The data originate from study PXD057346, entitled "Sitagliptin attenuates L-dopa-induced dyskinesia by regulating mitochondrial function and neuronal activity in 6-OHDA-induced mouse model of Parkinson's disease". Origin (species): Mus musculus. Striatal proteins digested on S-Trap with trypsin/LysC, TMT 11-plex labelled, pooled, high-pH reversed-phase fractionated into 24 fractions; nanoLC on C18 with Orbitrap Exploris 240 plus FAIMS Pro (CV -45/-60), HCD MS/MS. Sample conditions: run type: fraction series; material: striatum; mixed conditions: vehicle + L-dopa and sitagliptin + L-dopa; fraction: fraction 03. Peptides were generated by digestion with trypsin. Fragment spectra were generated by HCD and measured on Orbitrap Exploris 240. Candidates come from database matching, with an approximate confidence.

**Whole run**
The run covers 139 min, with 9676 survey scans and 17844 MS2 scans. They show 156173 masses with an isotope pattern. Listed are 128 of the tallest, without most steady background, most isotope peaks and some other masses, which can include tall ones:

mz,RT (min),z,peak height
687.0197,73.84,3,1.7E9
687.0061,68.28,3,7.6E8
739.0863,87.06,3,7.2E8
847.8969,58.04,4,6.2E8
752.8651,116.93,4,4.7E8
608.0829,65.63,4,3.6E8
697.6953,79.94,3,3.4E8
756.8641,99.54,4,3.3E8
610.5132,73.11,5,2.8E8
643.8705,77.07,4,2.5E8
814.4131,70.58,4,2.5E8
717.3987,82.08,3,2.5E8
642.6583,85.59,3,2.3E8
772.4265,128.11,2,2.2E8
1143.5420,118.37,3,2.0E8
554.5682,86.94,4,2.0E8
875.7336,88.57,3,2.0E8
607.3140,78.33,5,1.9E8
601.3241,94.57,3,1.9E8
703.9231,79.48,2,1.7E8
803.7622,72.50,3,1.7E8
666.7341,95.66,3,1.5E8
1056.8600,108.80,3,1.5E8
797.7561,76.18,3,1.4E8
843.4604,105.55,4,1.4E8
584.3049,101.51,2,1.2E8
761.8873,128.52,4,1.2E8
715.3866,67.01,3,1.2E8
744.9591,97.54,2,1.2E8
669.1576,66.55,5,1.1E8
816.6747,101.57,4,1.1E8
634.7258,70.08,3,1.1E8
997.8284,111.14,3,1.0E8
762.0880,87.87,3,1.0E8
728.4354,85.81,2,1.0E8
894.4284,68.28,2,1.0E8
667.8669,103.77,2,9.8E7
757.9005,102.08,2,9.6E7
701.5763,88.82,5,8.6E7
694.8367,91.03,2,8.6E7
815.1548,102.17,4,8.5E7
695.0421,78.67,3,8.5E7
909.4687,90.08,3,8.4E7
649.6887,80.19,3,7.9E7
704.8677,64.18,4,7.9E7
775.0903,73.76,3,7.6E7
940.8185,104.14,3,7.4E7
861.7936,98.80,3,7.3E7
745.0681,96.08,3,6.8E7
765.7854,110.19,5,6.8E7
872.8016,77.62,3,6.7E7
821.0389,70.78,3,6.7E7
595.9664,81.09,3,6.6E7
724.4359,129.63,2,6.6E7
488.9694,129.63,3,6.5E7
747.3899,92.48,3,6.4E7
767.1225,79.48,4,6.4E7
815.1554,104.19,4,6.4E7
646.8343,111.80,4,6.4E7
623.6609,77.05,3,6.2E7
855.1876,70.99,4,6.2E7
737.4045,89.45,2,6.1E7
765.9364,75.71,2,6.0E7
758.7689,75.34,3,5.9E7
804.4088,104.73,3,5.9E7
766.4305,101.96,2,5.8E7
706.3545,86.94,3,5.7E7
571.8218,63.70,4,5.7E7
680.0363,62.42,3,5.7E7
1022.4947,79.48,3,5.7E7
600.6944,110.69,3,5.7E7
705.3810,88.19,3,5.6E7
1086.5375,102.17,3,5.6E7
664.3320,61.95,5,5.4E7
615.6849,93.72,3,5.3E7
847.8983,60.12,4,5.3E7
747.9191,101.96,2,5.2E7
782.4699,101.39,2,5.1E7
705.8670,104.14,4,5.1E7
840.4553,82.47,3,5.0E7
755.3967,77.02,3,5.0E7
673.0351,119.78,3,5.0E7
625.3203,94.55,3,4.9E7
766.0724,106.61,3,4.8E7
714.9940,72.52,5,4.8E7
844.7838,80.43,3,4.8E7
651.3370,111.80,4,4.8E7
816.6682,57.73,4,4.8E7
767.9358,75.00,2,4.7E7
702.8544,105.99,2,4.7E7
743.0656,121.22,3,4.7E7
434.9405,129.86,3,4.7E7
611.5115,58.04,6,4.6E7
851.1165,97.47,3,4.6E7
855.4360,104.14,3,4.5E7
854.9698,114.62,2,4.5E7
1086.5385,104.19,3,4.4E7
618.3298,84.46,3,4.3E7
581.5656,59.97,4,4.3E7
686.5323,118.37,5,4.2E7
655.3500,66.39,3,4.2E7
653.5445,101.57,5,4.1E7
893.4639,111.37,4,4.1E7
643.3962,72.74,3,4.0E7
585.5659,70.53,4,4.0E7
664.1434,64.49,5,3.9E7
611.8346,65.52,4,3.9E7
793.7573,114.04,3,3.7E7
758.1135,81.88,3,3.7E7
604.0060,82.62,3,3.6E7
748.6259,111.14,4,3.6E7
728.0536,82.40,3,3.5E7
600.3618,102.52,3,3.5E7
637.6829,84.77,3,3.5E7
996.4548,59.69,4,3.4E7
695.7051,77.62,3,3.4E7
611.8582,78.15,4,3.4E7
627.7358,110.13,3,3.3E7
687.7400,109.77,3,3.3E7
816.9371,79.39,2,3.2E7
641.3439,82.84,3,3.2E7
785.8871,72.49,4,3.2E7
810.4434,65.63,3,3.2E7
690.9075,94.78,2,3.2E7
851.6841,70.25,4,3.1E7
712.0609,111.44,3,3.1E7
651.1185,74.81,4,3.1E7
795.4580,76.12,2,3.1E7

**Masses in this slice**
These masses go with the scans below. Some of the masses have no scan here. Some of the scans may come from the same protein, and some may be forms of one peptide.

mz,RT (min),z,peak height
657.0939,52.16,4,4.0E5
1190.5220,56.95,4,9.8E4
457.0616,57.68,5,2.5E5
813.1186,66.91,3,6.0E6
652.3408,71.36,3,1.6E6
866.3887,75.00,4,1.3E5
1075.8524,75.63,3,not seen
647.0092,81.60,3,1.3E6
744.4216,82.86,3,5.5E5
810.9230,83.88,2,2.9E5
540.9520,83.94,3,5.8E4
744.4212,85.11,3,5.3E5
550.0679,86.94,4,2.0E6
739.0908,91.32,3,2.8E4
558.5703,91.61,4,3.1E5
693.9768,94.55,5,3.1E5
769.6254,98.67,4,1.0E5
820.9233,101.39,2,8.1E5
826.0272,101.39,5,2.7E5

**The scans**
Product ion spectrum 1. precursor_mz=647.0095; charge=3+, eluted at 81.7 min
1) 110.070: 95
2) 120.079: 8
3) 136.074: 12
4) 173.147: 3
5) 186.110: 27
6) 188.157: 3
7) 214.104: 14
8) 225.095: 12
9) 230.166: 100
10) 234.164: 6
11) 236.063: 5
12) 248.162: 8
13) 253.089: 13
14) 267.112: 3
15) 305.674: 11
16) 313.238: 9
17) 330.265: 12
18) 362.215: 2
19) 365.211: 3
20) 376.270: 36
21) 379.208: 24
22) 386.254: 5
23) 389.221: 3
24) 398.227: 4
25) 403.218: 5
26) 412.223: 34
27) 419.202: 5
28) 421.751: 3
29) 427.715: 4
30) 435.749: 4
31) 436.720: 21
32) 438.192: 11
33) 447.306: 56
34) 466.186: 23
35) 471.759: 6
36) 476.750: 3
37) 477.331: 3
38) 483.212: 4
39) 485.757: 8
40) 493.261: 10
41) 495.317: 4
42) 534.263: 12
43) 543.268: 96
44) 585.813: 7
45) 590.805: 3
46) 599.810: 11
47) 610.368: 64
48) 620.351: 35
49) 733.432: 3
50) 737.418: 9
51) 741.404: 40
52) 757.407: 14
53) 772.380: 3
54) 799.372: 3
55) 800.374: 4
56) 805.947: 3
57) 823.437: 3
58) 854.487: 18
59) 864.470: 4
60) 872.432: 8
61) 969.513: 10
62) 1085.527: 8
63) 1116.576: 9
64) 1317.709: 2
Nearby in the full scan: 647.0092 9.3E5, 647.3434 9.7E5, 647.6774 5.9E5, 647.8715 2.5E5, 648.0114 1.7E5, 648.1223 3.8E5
Peak assignments:
376.270 → y1 +K(+229.16)
447.306 → y2 +A
610.368 → y3 +Y
741.404 → y4 +M
854.487 → y5 +L
969.513 → y6 +D
1116.576 → y7 +F
823.437 → b4
412.223 → b4^2+
485.757 → b5^2+ +F
1085.527 → b6 +D
543.268 → b6^2+
599.810 → b7^2+ +L
403.218 → b4-H2O^2+
476.750 → b5-H2O^2+
534.263 → b6-H2O^2+
590.805 → b7-H2O^2+
225.095 → int(DH-CO)
253.089 → int(DH)
110.070 → immonium H
120.079 → immonium F
136.074 → immonium Y
230.166 → tag ion
Sequence: (+229.16)-LDHK(+100.02)FDLMYAK(+229.16)
Match confidence: strong

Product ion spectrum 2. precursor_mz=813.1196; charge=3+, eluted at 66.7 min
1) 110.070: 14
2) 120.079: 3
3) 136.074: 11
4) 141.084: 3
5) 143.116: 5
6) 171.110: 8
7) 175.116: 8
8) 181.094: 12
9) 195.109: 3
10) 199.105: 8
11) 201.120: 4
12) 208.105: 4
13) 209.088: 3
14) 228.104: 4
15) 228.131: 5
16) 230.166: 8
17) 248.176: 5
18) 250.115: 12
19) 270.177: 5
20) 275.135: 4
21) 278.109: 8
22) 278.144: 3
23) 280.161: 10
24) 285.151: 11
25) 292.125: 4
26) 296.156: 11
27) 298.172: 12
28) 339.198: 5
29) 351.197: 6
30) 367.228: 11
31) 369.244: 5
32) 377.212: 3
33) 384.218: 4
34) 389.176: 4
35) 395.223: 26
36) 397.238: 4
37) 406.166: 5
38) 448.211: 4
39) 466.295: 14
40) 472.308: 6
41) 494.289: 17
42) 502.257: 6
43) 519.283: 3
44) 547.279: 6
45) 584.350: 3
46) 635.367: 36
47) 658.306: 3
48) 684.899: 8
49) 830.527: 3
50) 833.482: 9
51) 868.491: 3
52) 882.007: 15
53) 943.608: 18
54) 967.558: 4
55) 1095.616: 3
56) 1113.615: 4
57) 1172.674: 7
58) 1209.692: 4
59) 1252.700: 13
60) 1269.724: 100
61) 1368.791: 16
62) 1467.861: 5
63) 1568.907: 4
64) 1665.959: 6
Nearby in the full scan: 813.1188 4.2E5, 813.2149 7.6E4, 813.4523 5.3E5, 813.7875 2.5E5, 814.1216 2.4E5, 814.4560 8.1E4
Peak assignments:
175.116 → y1 +R
830.527 → y5
943.608 → y6 +L
472.308 → y6^2+
1172.674 → y9 +GGD
1269.724 → y10 +P
635.367 → y10^2+
1368.791 → y11 +V
684.899 → y11^2+
1467.861 → y12 +V
1568.907 → y13 +T
1665.959 → y14 +P
833.482 → y14^2+
882.007 → y15^2+ +P
270.177 → b3 +VGI
384.218 → b4 +N
547.279 → b5 +Y
1252.700 → y10-NH3
658.306 → b6-NH3
519.283 → a5
143.116 → int(GI-CO)
171.110 → int(GI)
181.094 → int(PT-H2O)
195.109 → int(PP)
199.105 → int(PT)
201.120 → int(TV)
228.131 → int(IN)
250.115 → int(NY-CO)
278.109 → int(NY)
278.144 → int(PPT-H2O)
280.161 → int(PTV-H2O)
285.151 → int(GIN)
292.125 → int(YQ)
296.156 → int(PPT)
298.172 → int(PTV)
389.176 → int(YQP)
395.223 → int(PPTV)
397.238 → int(PTVV)
406.166 → int(NYQ)
448.211 → int(GINY)
494.289 → int(PPTVV)
136.074 → immonium Y
230.166 → tag ion
Sequence: VGINYQPPTVVPGGDLAK(+229.16)VQR
Match confidence: very strong

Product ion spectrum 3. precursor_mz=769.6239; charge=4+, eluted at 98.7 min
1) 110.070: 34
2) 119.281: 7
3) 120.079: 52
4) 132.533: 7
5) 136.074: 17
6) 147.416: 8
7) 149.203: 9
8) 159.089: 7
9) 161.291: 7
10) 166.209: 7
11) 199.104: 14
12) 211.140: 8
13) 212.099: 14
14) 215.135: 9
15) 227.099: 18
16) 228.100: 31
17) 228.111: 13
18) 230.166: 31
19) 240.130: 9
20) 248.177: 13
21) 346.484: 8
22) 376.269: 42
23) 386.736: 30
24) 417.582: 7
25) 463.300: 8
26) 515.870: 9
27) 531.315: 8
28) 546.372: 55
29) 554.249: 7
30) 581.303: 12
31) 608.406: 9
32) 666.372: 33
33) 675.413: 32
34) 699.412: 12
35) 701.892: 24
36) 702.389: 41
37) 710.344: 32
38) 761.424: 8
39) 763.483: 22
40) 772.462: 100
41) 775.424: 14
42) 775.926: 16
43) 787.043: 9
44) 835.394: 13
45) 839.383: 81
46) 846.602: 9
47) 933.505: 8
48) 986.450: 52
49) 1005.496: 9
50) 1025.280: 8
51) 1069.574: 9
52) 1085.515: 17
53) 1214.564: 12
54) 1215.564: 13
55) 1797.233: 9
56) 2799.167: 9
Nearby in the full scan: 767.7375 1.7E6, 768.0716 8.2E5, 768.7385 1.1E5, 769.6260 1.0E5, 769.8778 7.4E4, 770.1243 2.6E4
Peak assignments:
376.269 → y1 +K(+229.16)
546.372 → y3 +GL
675.413 → y4 +E
772.462 → y5 +P
386.736 → y5^2+
581.303 → b3 +(+229.16)-STY
710.344 → b4 +E
839.383 → b5 +E
986.450 → b6 +F
1085.515 → b7 +V
1214.564 → b8 +E
199.104 → int(PE-CO)
211.140 → int(LP)
227.099 → int(PE)
120.079 → immonium F
136.074 → immonium Y
230.166 → tag ion
1215.564 → b8 13C
Sequence: (+229.16)-STYEEFVEGTGSLEEDTSLPEGLK(+229.16)
Match confidence: strong

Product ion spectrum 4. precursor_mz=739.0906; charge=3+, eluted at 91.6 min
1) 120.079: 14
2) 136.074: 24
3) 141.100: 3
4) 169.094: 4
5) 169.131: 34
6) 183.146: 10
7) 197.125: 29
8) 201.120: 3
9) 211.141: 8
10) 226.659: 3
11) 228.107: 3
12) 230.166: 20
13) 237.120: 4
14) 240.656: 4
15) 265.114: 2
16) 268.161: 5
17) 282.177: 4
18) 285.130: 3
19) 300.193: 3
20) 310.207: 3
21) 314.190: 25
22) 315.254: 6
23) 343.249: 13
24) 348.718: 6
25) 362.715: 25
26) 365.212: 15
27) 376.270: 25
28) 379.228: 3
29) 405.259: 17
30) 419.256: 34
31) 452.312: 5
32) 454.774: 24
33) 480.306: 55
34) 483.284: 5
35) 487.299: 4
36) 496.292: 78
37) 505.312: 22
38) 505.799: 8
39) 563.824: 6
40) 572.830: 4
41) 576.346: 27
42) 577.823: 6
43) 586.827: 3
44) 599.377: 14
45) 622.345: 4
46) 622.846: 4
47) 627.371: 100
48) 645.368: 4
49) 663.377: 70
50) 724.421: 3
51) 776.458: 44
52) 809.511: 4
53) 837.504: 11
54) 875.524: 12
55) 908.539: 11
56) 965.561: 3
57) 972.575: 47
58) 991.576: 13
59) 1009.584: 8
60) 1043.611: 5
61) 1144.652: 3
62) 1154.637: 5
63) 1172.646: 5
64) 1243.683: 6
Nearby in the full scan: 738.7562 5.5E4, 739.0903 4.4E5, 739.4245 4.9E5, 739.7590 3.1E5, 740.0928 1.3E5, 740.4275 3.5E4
Peak assignments:
376.270 → y1 +K(+229.16)
505.312 → y2 +E
576.346 → y3 +A
663.377 → y4 +S
776.458 → y5 +I
875.524 → y6 +V
972.575 → y7 +P
1043.611 → y8 +A
343.249 → b1 +(+229.16)-I
480.306 → b2 +H
240.656 → b2^2+
627.371 → b3 +F
314.190 → b3^2+
724.421 → b4 +P
362.715 → b4^2+
837.504 → b5 +L
419.256 → b5^2+
908.539 → b6 +A
454.774 → b6^2+
1009.584 → b7 +T
1172.646 → b8 +Y
586.827 → b8^2+
1243.683 → b9 +A
622.345 → b9^2+
487.299 → y2-H2O
645.368 → y4-H2O
991.576 → b7-H2O
496.292 → b7-H2O^2+
1154.637 → b8-H2O
577.823 → b8-H2O^2+
315.254 → a1
452.312 → a2
599.377 → a3
809.511 → a5
1144.652 → a8
141.100 → int(AP-CO)
169.094 → int(AP)
169.131 → int(PV-CO)
183.146 → int(PL-CO)
197.125 → int(PV)
201.120 → int(IS)
211.141 → int(PL)
237.120 → int(TY-CO)
265.114 → int(TY)
268.161 → int(APV)
282.177 → int(PLA)
285.130 → int(HF)
310.207 → int(PVI)
120.079 → immonium F
136.074 → immonium Y
230.166 → tag ion
622.846 → b9^2+ 13C
Sequence: (+229.16)-IHFPLATYAPVISAEK(+229.16)
Match confidence: very strong

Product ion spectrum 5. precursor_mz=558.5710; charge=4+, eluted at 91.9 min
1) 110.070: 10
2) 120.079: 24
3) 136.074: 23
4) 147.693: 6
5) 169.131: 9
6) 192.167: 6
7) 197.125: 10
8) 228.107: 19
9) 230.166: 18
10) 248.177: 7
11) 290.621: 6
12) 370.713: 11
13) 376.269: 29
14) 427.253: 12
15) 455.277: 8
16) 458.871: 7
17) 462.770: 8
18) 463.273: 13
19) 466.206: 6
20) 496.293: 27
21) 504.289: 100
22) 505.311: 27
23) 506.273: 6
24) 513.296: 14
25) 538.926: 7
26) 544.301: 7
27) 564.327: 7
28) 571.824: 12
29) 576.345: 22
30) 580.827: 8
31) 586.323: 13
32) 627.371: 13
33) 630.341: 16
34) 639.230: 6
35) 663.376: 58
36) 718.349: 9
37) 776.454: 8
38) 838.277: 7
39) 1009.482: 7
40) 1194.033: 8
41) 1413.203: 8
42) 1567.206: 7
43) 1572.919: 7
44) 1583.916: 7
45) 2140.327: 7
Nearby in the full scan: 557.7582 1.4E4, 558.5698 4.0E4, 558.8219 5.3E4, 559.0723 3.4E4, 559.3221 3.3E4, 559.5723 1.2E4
Relative to scan 4, the neutral mass is about 16.00 Da heavier. Recurring here: scan 4's b3, y1, y2, y3, y4 and y5. Moved by the same mass, divided by the ion's charge: that scan's b4^2+ to 370.713, b5^2+ to 427.253, b6^2+ to 462.770, b9^2+ to 630.341.
Peak assignments:
376.269 → y1 +K(+229.16)
505.311 → y2 +E
576.345 → y3 +A
663.376 → y4 +S
776.454 → y5 +I
627.371 → b3 +(+229.16)-IHF
370.713 → b4^2+ +P(+15.99)
427.253 → b5^2+ +L
462.770 → b6^2+ +A
513.296 → b7^2+ +T
630.341 → b9^2+ +YA
504.289 → b7-H2O^2+
169.131 → int(PV-CO)
197.125 → int(PV)
110.070 → immonium H
120.079 → immonium F
136.074 → immonium Y
230.166 → tag ion
Sequence: (+229.16)-IHFP(+15.99)LATYAPVISAEK(+229.16)
Match confidence: weak
Alternative assignments: (+229.16)-IH(+15.99)FPLATYAPVISAEK(+229.16) (very weak)
The peaks do not settle the modification site.

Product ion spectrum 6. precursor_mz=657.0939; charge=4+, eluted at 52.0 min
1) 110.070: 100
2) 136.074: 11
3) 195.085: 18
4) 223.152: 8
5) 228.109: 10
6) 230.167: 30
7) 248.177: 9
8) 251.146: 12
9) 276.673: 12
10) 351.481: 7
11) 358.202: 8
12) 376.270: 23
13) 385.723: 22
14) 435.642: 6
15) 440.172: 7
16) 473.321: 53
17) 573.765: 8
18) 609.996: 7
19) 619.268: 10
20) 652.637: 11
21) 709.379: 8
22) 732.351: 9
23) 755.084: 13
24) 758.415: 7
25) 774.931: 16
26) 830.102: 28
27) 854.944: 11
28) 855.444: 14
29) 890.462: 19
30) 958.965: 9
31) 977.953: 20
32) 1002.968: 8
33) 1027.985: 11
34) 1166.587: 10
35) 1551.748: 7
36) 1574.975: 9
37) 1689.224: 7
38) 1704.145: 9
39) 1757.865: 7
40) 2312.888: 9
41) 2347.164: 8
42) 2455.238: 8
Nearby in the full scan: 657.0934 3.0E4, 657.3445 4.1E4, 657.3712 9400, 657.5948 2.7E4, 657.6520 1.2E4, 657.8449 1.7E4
Peak assignments:
376.270 → y1 +K(+229.16)
473.321 → y2 +P
774.931 → y11^2+
854.944 → y12^2+ +C(+57.02)
890.462 → y13^2+ +A
830.102 → y17^3+
195.085 → b2 +HG
276.673 → b3^2+ +K(+229.16)
358.202 → b4^2+ +Y
619.268 → b8^2+
732.351 → b10^2+ +LL
977.953 → b14^2+
709.379 → int(GK(+229.16)YM)
110.070 → immonium H
136.074 → immonium Y
230.167 → tag ion
855.444 → y12^2+ 13C
Sequence: HGK(+229.16)YMAC(+57.02)C(+57.02)LLYRGDVVPK(+229.16)
Match confidence: very strong

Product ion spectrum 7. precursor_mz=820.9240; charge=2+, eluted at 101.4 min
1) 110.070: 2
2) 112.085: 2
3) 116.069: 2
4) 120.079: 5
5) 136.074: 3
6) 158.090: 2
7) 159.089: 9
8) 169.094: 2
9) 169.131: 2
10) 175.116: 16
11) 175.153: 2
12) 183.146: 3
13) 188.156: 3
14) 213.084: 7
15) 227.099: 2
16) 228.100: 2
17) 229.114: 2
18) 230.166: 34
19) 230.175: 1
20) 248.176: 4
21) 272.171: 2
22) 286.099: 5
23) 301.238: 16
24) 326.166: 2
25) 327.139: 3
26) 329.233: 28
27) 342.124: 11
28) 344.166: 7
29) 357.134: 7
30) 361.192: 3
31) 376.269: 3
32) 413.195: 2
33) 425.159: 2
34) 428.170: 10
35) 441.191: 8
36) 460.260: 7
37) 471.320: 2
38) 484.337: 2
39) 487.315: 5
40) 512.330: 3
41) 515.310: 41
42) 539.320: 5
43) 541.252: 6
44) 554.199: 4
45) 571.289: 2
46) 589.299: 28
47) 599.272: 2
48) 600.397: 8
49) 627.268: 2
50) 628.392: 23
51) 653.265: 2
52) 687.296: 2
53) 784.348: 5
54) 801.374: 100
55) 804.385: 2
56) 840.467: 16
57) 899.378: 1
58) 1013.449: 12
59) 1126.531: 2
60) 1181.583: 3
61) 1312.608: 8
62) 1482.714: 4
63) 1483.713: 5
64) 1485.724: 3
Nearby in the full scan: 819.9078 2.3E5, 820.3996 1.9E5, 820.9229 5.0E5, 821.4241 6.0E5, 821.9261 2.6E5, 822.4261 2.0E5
Peak assignments:
175.116 → y1 +R
361.192 → y2 +W
460.260 → y3 +V
589.299 → y4 +E
801.374 → y6 +PD
1013.449 → y8 +PD
1126.531 → y9 +I
1312.608 → y10 +W
329.233 → b1 +(+229.16)-V
515.310 → b2 +W
628.392 → b3 +I
840.467 → b5 +PD
1181.583 → b8 +PDE
158.090 → y1-NH3
344.166 → y2-NH3
571.289 → y4-H2O
687.296 → y5-NH3
784.348 → y6-NH3
899.378 → y7-NH3
301.238 → a1
487.315 → a2
600.397 → a3
213.084 → int(PD)
229.114 → int(EV)
326.166 → int(IPD)
342.124 → int(PDE)
425.159 → int(PDPD)
441.191 → int(PDEV)
554.199 → int(PDPDE)
627.268 → int(PDEVW)
653.265 → int(PDPDEV)
112.085 → immonium R-NH3
159.089 → immonium W
230.166 → tag ion
Sequence: (+229.16)-VWIPDPDEVWR
Match confidence: very strong

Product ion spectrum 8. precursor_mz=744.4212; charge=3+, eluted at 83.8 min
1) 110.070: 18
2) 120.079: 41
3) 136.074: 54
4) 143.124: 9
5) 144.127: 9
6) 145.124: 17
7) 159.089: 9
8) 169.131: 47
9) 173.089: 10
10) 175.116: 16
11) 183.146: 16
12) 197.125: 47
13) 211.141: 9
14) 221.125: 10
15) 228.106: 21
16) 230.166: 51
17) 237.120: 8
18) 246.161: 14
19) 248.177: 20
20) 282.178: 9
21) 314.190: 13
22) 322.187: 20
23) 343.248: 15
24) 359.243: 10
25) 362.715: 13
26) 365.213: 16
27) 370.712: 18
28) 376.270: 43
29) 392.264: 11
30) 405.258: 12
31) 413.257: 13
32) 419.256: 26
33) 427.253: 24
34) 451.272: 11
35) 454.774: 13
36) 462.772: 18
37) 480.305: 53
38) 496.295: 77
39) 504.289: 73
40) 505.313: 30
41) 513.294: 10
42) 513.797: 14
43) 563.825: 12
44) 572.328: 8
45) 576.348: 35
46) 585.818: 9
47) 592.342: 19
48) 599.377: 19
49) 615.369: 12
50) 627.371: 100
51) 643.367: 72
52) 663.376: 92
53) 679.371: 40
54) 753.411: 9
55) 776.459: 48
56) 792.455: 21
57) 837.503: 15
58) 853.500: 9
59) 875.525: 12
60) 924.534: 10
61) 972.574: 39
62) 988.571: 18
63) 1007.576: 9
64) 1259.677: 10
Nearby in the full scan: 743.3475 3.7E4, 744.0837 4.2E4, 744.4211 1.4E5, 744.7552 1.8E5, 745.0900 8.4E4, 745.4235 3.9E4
Compared with scan 4, this peptide measures about 15.99 Da heavier. The peaks in common include that scan's b3^2+, y1, y2, y3, y4, y5, y6 and y7. Shifted by that mass, divided by the ion's charge: scan 4's b4^2+ to 370.712, b5 to 853.500, b5^2+ to 427.253, b6 to 924.534, b6^2+ to 462.772.
Peak assignments:
376.270 → y1 +K(+229.16)
505.313 → y2 +E
576.348 → y3 +A
663.376 → y4 +S
776.459 → y5 +I
875.525 → y6 +V
972.574 → y7 +P
343.248 → b1 +(+229.16)-I
480.305 → b2 +H
627.371 → b3 +F
314.190 → b3^2+
370.712 → b4^2+ +P(+15.99)
853.500 → b5 +L
427.253 → b5^2+
924.534 → b6 +A
462.772 → b6^2+
513.294 → b7^2+ +T
1259.677 → b9 +YA
359.243 → y1-NH3
513.797 → y8-NH3^2+
1007.576 → b7-H2O
504.289 → b7-H2O^2+
585.818 → b8-H2O^2+
599.377 → a3
169.131 → int(PV-CO)
173.089 → int(AT)
197.125 → int(PV)
110.070 → immonium H
120.079 → immonium F
136.074 → immonium Y
230.166 → tag ion
Sequence: (+229.16)-IHFP(+15.99)LATYAPVISAEK(+229.16)
Match confidence: weak
Alternative assignments: (+229.16)-IH(+15.99)FPLATYAPVISAEK(+229.16) (very weak)
The peaks do not settle the modification site.

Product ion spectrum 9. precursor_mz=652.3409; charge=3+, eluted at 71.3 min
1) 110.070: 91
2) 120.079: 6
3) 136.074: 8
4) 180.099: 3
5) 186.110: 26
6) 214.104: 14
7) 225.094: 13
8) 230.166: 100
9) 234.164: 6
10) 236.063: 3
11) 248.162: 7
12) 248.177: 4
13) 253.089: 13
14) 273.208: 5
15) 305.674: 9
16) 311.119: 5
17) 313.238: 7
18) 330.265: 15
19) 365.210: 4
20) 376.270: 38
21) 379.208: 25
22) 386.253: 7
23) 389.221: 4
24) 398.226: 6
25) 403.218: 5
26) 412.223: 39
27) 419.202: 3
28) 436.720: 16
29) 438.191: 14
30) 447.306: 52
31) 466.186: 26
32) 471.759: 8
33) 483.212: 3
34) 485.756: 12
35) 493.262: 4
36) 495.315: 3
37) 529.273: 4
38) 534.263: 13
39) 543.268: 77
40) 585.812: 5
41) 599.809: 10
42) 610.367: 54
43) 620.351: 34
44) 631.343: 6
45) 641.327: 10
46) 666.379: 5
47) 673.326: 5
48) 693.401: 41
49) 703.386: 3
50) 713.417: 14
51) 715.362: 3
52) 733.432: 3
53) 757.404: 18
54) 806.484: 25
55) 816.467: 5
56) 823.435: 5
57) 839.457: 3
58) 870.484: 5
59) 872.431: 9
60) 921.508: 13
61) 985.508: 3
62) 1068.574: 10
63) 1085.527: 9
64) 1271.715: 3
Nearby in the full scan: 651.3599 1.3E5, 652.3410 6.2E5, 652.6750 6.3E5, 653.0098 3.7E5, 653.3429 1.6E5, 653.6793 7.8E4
Relative to scan 1, the neutral mass is about 15.99 Da heavier. The peaks in common include that scan's b4^2+, b5^2+, b6, b6^2+, b7^2+, y1, y2 and y3. Moved by the same mass: scan 1's y4 to 757.404, y5 to 870.484, y6 to 985.508.
Peak assignments:
376.270 → y1 +K(+229.16)
447.306 → y2 +A
610.367 → y3 +Y
757.404 → y4 +M(+15.99)
379.208 → y4^2+
870.484 → y5 +L
985.508 → y6 +D
493.262 → y6^2+
823.435 → b4
412.223 → b4^2+
485.756 → b5^2+ +F
1085.527 → b6 +D
543.268 → b6^2+
599.809 → b7^2+ +L
673.326 → b8^2+ +M(+15.99)
693.401 → y4-CH4SO
806.484 → y5-CH4SO
921.508 → y6-CH4SO
1068.574 → y7-CH4SO
403.218 → b4-H2O^2+
534.263 → b6-H2O^2+
225.094 → int(DH-CO)
253.089 → int(DH)
110.070 → immonium H
120.079 → immonium F
136.074 → immonium Y
230.166 → tag ion
Sequence: (+229.16)-LDHK(+100.02)FDLM(+15.99)YAK(+229.16)
Match confidence: strong

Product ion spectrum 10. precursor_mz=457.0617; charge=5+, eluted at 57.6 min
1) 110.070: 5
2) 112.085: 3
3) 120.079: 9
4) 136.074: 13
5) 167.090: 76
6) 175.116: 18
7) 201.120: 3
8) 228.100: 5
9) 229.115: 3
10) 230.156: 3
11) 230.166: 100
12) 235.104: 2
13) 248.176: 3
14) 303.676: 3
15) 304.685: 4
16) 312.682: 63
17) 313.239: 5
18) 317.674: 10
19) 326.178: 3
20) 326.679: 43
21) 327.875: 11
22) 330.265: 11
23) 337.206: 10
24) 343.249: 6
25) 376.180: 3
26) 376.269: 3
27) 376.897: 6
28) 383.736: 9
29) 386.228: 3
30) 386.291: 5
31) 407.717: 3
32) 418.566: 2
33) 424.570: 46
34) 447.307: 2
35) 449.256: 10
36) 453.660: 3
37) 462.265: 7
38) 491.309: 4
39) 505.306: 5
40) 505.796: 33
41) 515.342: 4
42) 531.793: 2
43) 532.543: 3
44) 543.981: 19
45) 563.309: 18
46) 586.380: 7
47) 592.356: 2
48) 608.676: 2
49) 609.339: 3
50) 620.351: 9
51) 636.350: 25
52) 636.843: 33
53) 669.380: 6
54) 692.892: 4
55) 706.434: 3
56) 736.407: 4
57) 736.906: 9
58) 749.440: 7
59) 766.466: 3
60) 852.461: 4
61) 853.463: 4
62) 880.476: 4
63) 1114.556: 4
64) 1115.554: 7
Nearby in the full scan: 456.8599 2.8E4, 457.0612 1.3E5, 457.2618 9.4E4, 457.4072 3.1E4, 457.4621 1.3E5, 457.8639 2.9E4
Peak assignments:
175.116 → y1 +R
766.466 → y4 +YAK(+229.16)
383.736 → y4^2+
449.256 → y5^2+ +M
505.796 → y6^2+ +L
563.309 → y7^2+ +D
636.843 → y8^2+ +F
543.981 → y9^3+ +K(+229.16)
608.676 → y10^3+ +H(+57.02)
343.249 → b1 +(+229.16)-L
326.679 → b3^2+ +DH(+57.02)
505.306 → b4^2+ +K(+229.16)
337.206 → b4^3+
386.228 → b5^3+ +F
636.350 → b6^2+ +D
424.570 → b6^3+
692.892 → b7^2+ +L
462.265 → b7^3+
515.342 → y2-NH3
586.380 → y3-NH3
749.440 → y4-NH3
880.476 → y5-NH3
317.674 → b3-H2O^2+
453.660 → precursor-NH3^5+
201.120 → int(DL-CO)
229.115 → int(DL)
235.104 → int(YA)
376.180 → int(FDL)
592.356 → int(YAK(+229.16))
620.351 → int(K(+229.16)FD)
110.070 → immonium H
112.085 → immonium R-NH3
120.079 → immonium F
136.074 → immonium Y
230.166 → tag ion
Sequence: (+229.16)-LDH(+57.02)K(+229.16)FDLMYAK(+229.16)R
Match confidence: moderate

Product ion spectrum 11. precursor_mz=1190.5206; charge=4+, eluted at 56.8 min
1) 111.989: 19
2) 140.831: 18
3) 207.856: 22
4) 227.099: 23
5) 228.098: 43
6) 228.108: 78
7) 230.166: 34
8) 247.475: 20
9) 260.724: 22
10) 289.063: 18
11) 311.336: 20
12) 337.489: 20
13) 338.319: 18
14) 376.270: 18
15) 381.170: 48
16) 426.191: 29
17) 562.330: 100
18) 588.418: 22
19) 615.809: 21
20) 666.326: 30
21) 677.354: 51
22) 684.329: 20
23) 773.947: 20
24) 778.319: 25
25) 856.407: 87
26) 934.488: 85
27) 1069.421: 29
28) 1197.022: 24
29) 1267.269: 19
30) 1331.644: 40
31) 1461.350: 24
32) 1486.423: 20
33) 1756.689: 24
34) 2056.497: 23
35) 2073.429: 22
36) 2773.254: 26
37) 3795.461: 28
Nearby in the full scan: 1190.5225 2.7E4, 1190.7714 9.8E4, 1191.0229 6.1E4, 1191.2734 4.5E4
Peak assignments: no ion series assigned
Sequence: not identified

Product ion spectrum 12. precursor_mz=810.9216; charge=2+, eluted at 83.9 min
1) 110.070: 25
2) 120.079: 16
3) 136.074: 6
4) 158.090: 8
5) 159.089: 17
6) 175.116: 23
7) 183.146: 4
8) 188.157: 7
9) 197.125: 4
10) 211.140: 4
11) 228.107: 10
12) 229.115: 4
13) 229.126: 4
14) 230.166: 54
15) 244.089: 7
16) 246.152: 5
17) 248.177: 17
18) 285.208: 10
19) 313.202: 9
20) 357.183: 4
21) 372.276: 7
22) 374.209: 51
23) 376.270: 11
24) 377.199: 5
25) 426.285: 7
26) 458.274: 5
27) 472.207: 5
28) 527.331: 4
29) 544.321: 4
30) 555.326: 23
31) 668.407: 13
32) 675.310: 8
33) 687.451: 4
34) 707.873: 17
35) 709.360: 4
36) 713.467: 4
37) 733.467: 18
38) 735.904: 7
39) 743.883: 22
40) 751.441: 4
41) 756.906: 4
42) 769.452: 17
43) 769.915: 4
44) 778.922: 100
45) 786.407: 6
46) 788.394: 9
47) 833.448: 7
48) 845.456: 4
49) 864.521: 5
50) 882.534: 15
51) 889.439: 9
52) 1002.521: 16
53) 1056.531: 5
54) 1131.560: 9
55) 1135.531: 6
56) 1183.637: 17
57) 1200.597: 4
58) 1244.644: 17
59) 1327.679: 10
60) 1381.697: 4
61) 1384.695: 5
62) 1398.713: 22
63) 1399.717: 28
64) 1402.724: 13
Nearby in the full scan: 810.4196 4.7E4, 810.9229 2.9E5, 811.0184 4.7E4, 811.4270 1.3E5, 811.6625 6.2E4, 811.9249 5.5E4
Peak assignments:
175.116 → y1 +R
246.152 → y2 +A
374.209 → y3 +Q
675.310 → y5 +WD
788.394 → y6 +L
889.439 → y7 +T
1002.521 → y8 +I
1131.560 → y9 +E
1244.644 → y10 +L
377.199 → b1 +(+229.16)-M(+15.99)
833.448 → b5
158.090 → y1-NH3
229.126 → y2-NH3
357.183 → y3-NH3
472.207 → y4-NH3
426.285 → b2-CH4SO
555.326 → b3-CH4SO
668.407 → b4-CH4SO
769.452 → b5-CH4SO
882.534 → b6-CH4SO
1183.637 → b8-CH4SO
778.922 → precursor-CH4SO^2+
159.089 → immonium W
230.166 → tag ion
Sequence: (+229.16)-M(+15.99)LEITLWDQAR
Match confidence: very strong

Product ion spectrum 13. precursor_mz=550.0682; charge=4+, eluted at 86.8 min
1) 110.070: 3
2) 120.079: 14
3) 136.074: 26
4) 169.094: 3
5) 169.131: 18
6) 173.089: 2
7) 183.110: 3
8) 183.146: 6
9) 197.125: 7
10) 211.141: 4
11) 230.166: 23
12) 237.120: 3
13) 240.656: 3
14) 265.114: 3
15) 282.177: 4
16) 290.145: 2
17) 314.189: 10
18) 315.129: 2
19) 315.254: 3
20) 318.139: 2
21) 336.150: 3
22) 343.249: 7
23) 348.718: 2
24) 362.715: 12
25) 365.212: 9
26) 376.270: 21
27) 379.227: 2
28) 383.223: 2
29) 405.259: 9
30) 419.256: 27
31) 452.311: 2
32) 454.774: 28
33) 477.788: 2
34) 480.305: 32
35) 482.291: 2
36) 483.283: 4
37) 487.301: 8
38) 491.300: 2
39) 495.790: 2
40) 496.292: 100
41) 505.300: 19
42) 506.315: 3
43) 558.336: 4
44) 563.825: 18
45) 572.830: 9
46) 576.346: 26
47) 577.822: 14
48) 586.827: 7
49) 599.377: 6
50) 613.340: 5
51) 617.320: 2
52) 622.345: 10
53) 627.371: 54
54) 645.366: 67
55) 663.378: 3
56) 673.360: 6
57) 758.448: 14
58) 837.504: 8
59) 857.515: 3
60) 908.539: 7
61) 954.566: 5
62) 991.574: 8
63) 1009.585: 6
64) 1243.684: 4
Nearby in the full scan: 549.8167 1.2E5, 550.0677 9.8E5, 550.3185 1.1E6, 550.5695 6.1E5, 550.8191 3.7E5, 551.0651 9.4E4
Peak assignments: no ion series assigned
Sequence: unknown

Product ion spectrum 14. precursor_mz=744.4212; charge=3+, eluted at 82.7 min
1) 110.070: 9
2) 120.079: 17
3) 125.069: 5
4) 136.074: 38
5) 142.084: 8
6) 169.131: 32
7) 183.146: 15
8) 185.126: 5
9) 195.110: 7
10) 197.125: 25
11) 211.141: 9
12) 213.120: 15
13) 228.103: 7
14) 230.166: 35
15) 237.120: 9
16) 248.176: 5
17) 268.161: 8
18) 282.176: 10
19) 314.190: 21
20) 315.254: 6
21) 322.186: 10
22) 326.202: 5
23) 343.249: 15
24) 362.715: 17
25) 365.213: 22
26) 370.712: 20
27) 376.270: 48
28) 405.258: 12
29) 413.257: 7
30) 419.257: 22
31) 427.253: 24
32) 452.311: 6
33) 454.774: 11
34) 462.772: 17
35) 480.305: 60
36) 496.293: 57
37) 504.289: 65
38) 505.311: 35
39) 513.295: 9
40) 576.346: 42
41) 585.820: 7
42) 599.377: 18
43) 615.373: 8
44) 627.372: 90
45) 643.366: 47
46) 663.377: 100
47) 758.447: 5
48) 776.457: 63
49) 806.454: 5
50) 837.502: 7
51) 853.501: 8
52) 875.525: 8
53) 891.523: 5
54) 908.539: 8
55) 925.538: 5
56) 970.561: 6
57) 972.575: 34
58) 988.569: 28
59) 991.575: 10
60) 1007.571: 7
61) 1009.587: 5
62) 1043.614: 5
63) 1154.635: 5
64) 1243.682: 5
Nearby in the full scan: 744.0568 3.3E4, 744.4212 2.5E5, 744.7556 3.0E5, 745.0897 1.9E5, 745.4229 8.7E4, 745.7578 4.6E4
Relative to scan 4, the neutral mass is about 15.99 Da heavier. Shared peaks include that scan's b7, b9, y1, y2, y3, y4, y5 and y6. Moved by the same mass: scan 4's y7 to 988.569.
Peak assignments:
376.270 → y1 +K(+229.16)
505.311 → y2 +E
576.346 → y3 +A
663.377 → y4 +S
776.457 → y5 +I
875.525 → y6 +V
988.569 → y7 +P(+15.99)
343.249 → b1 +(+229.16)-I
480.305 → b2 +H
627.372 → b3 +F
314.190 → b3^2+
362.715 → b4^2+ +P
837.502 → b5 +L
419.257 → b5^2+
908.539 → b6 +A
454.774 → b6^2+
1009.587 → b7 +T
1243.682 → b9 +YA
758.447 → y5-H2O
970.561 → y7-H2O
991.575 → b7-H2O
496.293 → b7-H2O^2+
1154.635 → b8-H2O
315.254 → a1
452.311 → a2
599.377 → a3
183.146 → int(PL-CO)
185.126 → int(LA)
211.141 → int(PL)
213.120 → int(P(+15.99)V)
282.176 → int(PLA)
326.202 → int(P(+15.99)VI)
110.070 → immonium H
120.079 → immonium F
136.074 → immonium Y
230.166 → tag ion
Sequence: (+229.16)-IHFPLATYAP(+15.99)VISAEK(+229.16)
Match confidence: moderate

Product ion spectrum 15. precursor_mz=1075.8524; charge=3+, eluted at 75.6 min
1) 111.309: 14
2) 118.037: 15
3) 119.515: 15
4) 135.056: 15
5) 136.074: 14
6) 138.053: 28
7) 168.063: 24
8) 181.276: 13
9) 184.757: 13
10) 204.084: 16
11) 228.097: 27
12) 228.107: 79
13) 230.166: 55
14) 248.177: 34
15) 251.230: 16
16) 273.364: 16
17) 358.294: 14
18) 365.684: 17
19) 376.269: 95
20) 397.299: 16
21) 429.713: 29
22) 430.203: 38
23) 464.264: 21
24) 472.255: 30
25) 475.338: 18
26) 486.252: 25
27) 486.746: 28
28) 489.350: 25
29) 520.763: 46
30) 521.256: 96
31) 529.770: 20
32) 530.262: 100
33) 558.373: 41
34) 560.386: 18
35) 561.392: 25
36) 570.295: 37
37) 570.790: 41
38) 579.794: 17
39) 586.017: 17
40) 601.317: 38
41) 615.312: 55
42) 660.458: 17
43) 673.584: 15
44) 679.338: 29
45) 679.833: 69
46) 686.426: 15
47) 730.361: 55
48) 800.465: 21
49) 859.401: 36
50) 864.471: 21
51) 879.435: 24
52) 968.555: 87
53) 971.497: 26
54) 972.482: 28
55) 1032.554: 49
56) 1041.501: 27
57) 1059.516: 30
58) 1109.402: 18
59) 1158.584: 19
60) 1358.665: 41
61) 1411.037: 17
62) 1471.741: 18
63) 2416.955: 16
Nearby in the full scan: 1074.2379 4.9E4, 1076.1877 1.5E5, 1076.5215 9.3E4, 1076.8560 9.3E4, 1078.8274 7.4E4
Peak assignments:
376.269 → y1 +K(+229.16)
475.338 → y2 +V
864.471 → y5 +NQM(+15.99)
1032.554 → y7 +PA
464.264 → b2 +(+229.16)-AY
601.317 → b3 +H
730.361 → b4 +E
365.684 → b4^2+
859.401 → b5 +Q(+0.98)
430.203 → b5^2+
972.482 → b6 +L
486.746 → b6^2+
1059.516 → b7 +S
530.262 → b7^2+
1158.584 → b8 +V
579.794 → b8^2+
615.312 → b9^2+ +A
1358.665 → b10 +E
679.833 → b10^2+
1471.741 → b11 +I
879.435 → b14^2+ +TNA
558.373 → y3-CH4SO
686.426 → y4-CH4SO
968.555 → y7-CH4SO
1041.501 → b7-H2O
521.256 → b7-H2O^2+
570.790 → b8-H2O^2+
136.074 → immonium Y
230.166 → tag ion
Sequence: (+229.16)-AYHEQ(+0.98)LSVAEITNAC(+57.02)FEPANQM(+15.99)VK(+229.16)
Match confidence: very strong

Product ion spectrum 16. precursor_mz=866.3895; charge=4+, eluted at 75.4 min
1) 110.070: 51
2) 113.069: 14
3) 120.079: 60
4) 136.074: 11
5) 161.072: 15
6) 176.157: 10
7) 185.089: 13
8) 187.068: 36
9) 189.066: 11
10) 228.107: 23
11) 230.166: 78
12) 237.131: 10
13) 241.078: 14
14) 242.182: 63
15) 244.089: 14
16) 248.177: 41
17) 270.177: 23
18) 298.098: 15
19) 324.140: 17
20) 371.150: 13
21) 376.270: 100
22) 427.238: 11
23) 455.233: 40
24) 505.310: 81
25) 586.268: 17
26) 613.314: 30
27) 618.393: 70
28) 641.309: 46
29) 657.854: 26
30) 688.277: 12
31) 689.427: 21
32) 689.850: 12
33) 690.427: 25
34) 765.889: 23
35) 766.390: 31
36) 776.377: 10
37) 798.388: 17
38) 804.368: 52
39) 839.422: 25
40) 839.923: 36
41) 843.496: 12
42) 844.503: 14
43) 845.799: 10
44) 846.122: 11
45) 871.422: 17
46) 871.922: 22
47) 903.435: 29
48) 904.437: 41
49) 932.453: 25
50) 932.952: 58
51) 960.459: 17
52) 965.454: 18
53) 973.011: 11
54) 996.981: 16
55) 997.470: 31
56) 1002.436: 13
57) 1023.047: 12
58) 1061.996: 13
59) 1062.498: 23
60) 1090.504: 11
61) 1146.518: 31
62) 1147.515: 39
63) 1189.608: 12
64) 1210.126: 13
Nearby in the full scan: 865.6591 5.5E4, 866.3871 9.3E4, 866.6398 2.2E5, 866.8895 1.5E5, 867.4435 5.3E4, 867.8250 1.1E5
Peak assignments:
376.270 → y1 +K(+229.16)
505.310 → y2 +E
618.393 → y3 +L
689.427 → y4 +A
689.850 → y10^2+
871.422 → y13^2+ +FSE
455.233 → b4
641.309 → b5 +W
804.368 → b6 +Y
903.435 → b7 +V
960.459 → b8 +G
1146.518 → b10 +EG
843.496 → y6-CH4SO
657.854 → y10-CH4SO^2+
839.422 → y13-CH4SO^2+
427.238 → a4
613.314 → a5
776.377 → a6
244.089 → int(GEG)
586.268 → int(VHWY)
110.070 → immonium H
120.079 → immonium F
136.074 → immonium Y
230.166 → tag ion
839.923 → y13-CH4SO^2+ 13C
871.922 → y13^2+ 13C
1147.515 → b10 13C
Sequence: AFVHWYVGEGMEEGEFSEAREDM(+15.99)AALEK(+229.16)
Match confidence: strong

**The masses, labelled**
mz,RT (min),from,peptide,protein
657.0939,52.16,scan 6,HGK(+229.16)YMAC(+57.02)C(+57.02)LLYRGDVVPK(+229.16),Tuba1a (or a close relative)
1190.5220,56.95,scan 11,unassigned,-
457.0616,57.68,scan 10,(+229.16)-LDH(+57.02)K(+229.16)FDLMYAK(+229.16)R (uncertain),"Tuba1a (or a close relative), if the peptide is right"
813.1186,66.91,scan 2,VGINYQPPTVVPGGDLAK(+229.16)VQR,Tuba1a (or a close relative)
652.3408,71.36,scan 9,(+229.16)-LDHK(+100.02)FDLM(+15.99)YAK(+229.16),Tuba1a (or a close relative)
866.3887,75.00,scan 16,AFVHWYVGEGMEEGEFSEAREDM(+15.99)AALEK(+229.16),Tuba1a (or a close relative)
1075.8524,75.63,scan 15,(+229.16)-AYHEQ(+0.98)LSVAEITNAC(+57.02)FEPANQM(+15.99)VK(+229.16),Tuba1a (or a close relative)
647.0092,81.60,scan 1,(+229.16)-LDHK(+100.02)FDLMYAK(+229.16),Tuba1a (or a close relative)
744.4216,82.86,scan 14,(+229.16)-IHFPLATYAP(+15.99)VISAEK(+229.16) (uncertain),"Tuba1a (or a close relative), if the peptide is right"
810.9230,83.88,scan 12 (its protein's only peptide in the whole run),(+229.16)-M(+15.99)LEITLWDQAR,Rims2 (rests on one peptide)
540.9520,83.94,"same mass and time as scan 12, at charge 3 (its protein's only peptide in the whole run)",(+229.16)-M(+15.99)LEITLWDQAR,Rims2 (rests on one peptide)
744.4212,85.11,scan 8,(+229.16)-IHFP(+15.99)LATYAPVISAEK(+229.16) (uncertain),"Tuba1a (or a close relative), if the peptide is right"
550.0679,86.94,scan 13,unassigned,-
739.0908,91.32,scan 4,(+229.16)-IHFPLATYAPVISAEK(+229.16),Tuba1a (or a close relative)
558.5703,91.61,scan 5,(+229.16)-IHFP(+15.99)LATYAPVISAEK(+229.16) (uncertain),"Tuba1a (or a close relative), if the peptide is right"
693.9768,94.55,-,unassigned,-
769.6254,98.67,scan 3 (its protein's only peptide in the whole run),(+229.16)-STYEEFVEGTGSLEEDTSLPEGLK(+229.16),Afg3l1 (rests on one peptide)
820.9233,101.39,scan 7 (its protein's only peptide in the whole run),(+229.16)-VWIPDPDEVWR,Myo5b (rests on one peptide)
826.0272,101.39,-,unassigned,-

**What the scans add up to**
- Scans 1, 2, 4, 6, 9, 15 and 16: 6 peptides of Tubulin alpha-1A chain (Tuba1a, P68369). These scans cover residues 265-304, 309-326, 353-373, 391-401 and 403-430 of its 451 residues. Each could also come from a close relative. Scans 5, 8, 10 and 14 may belong here too.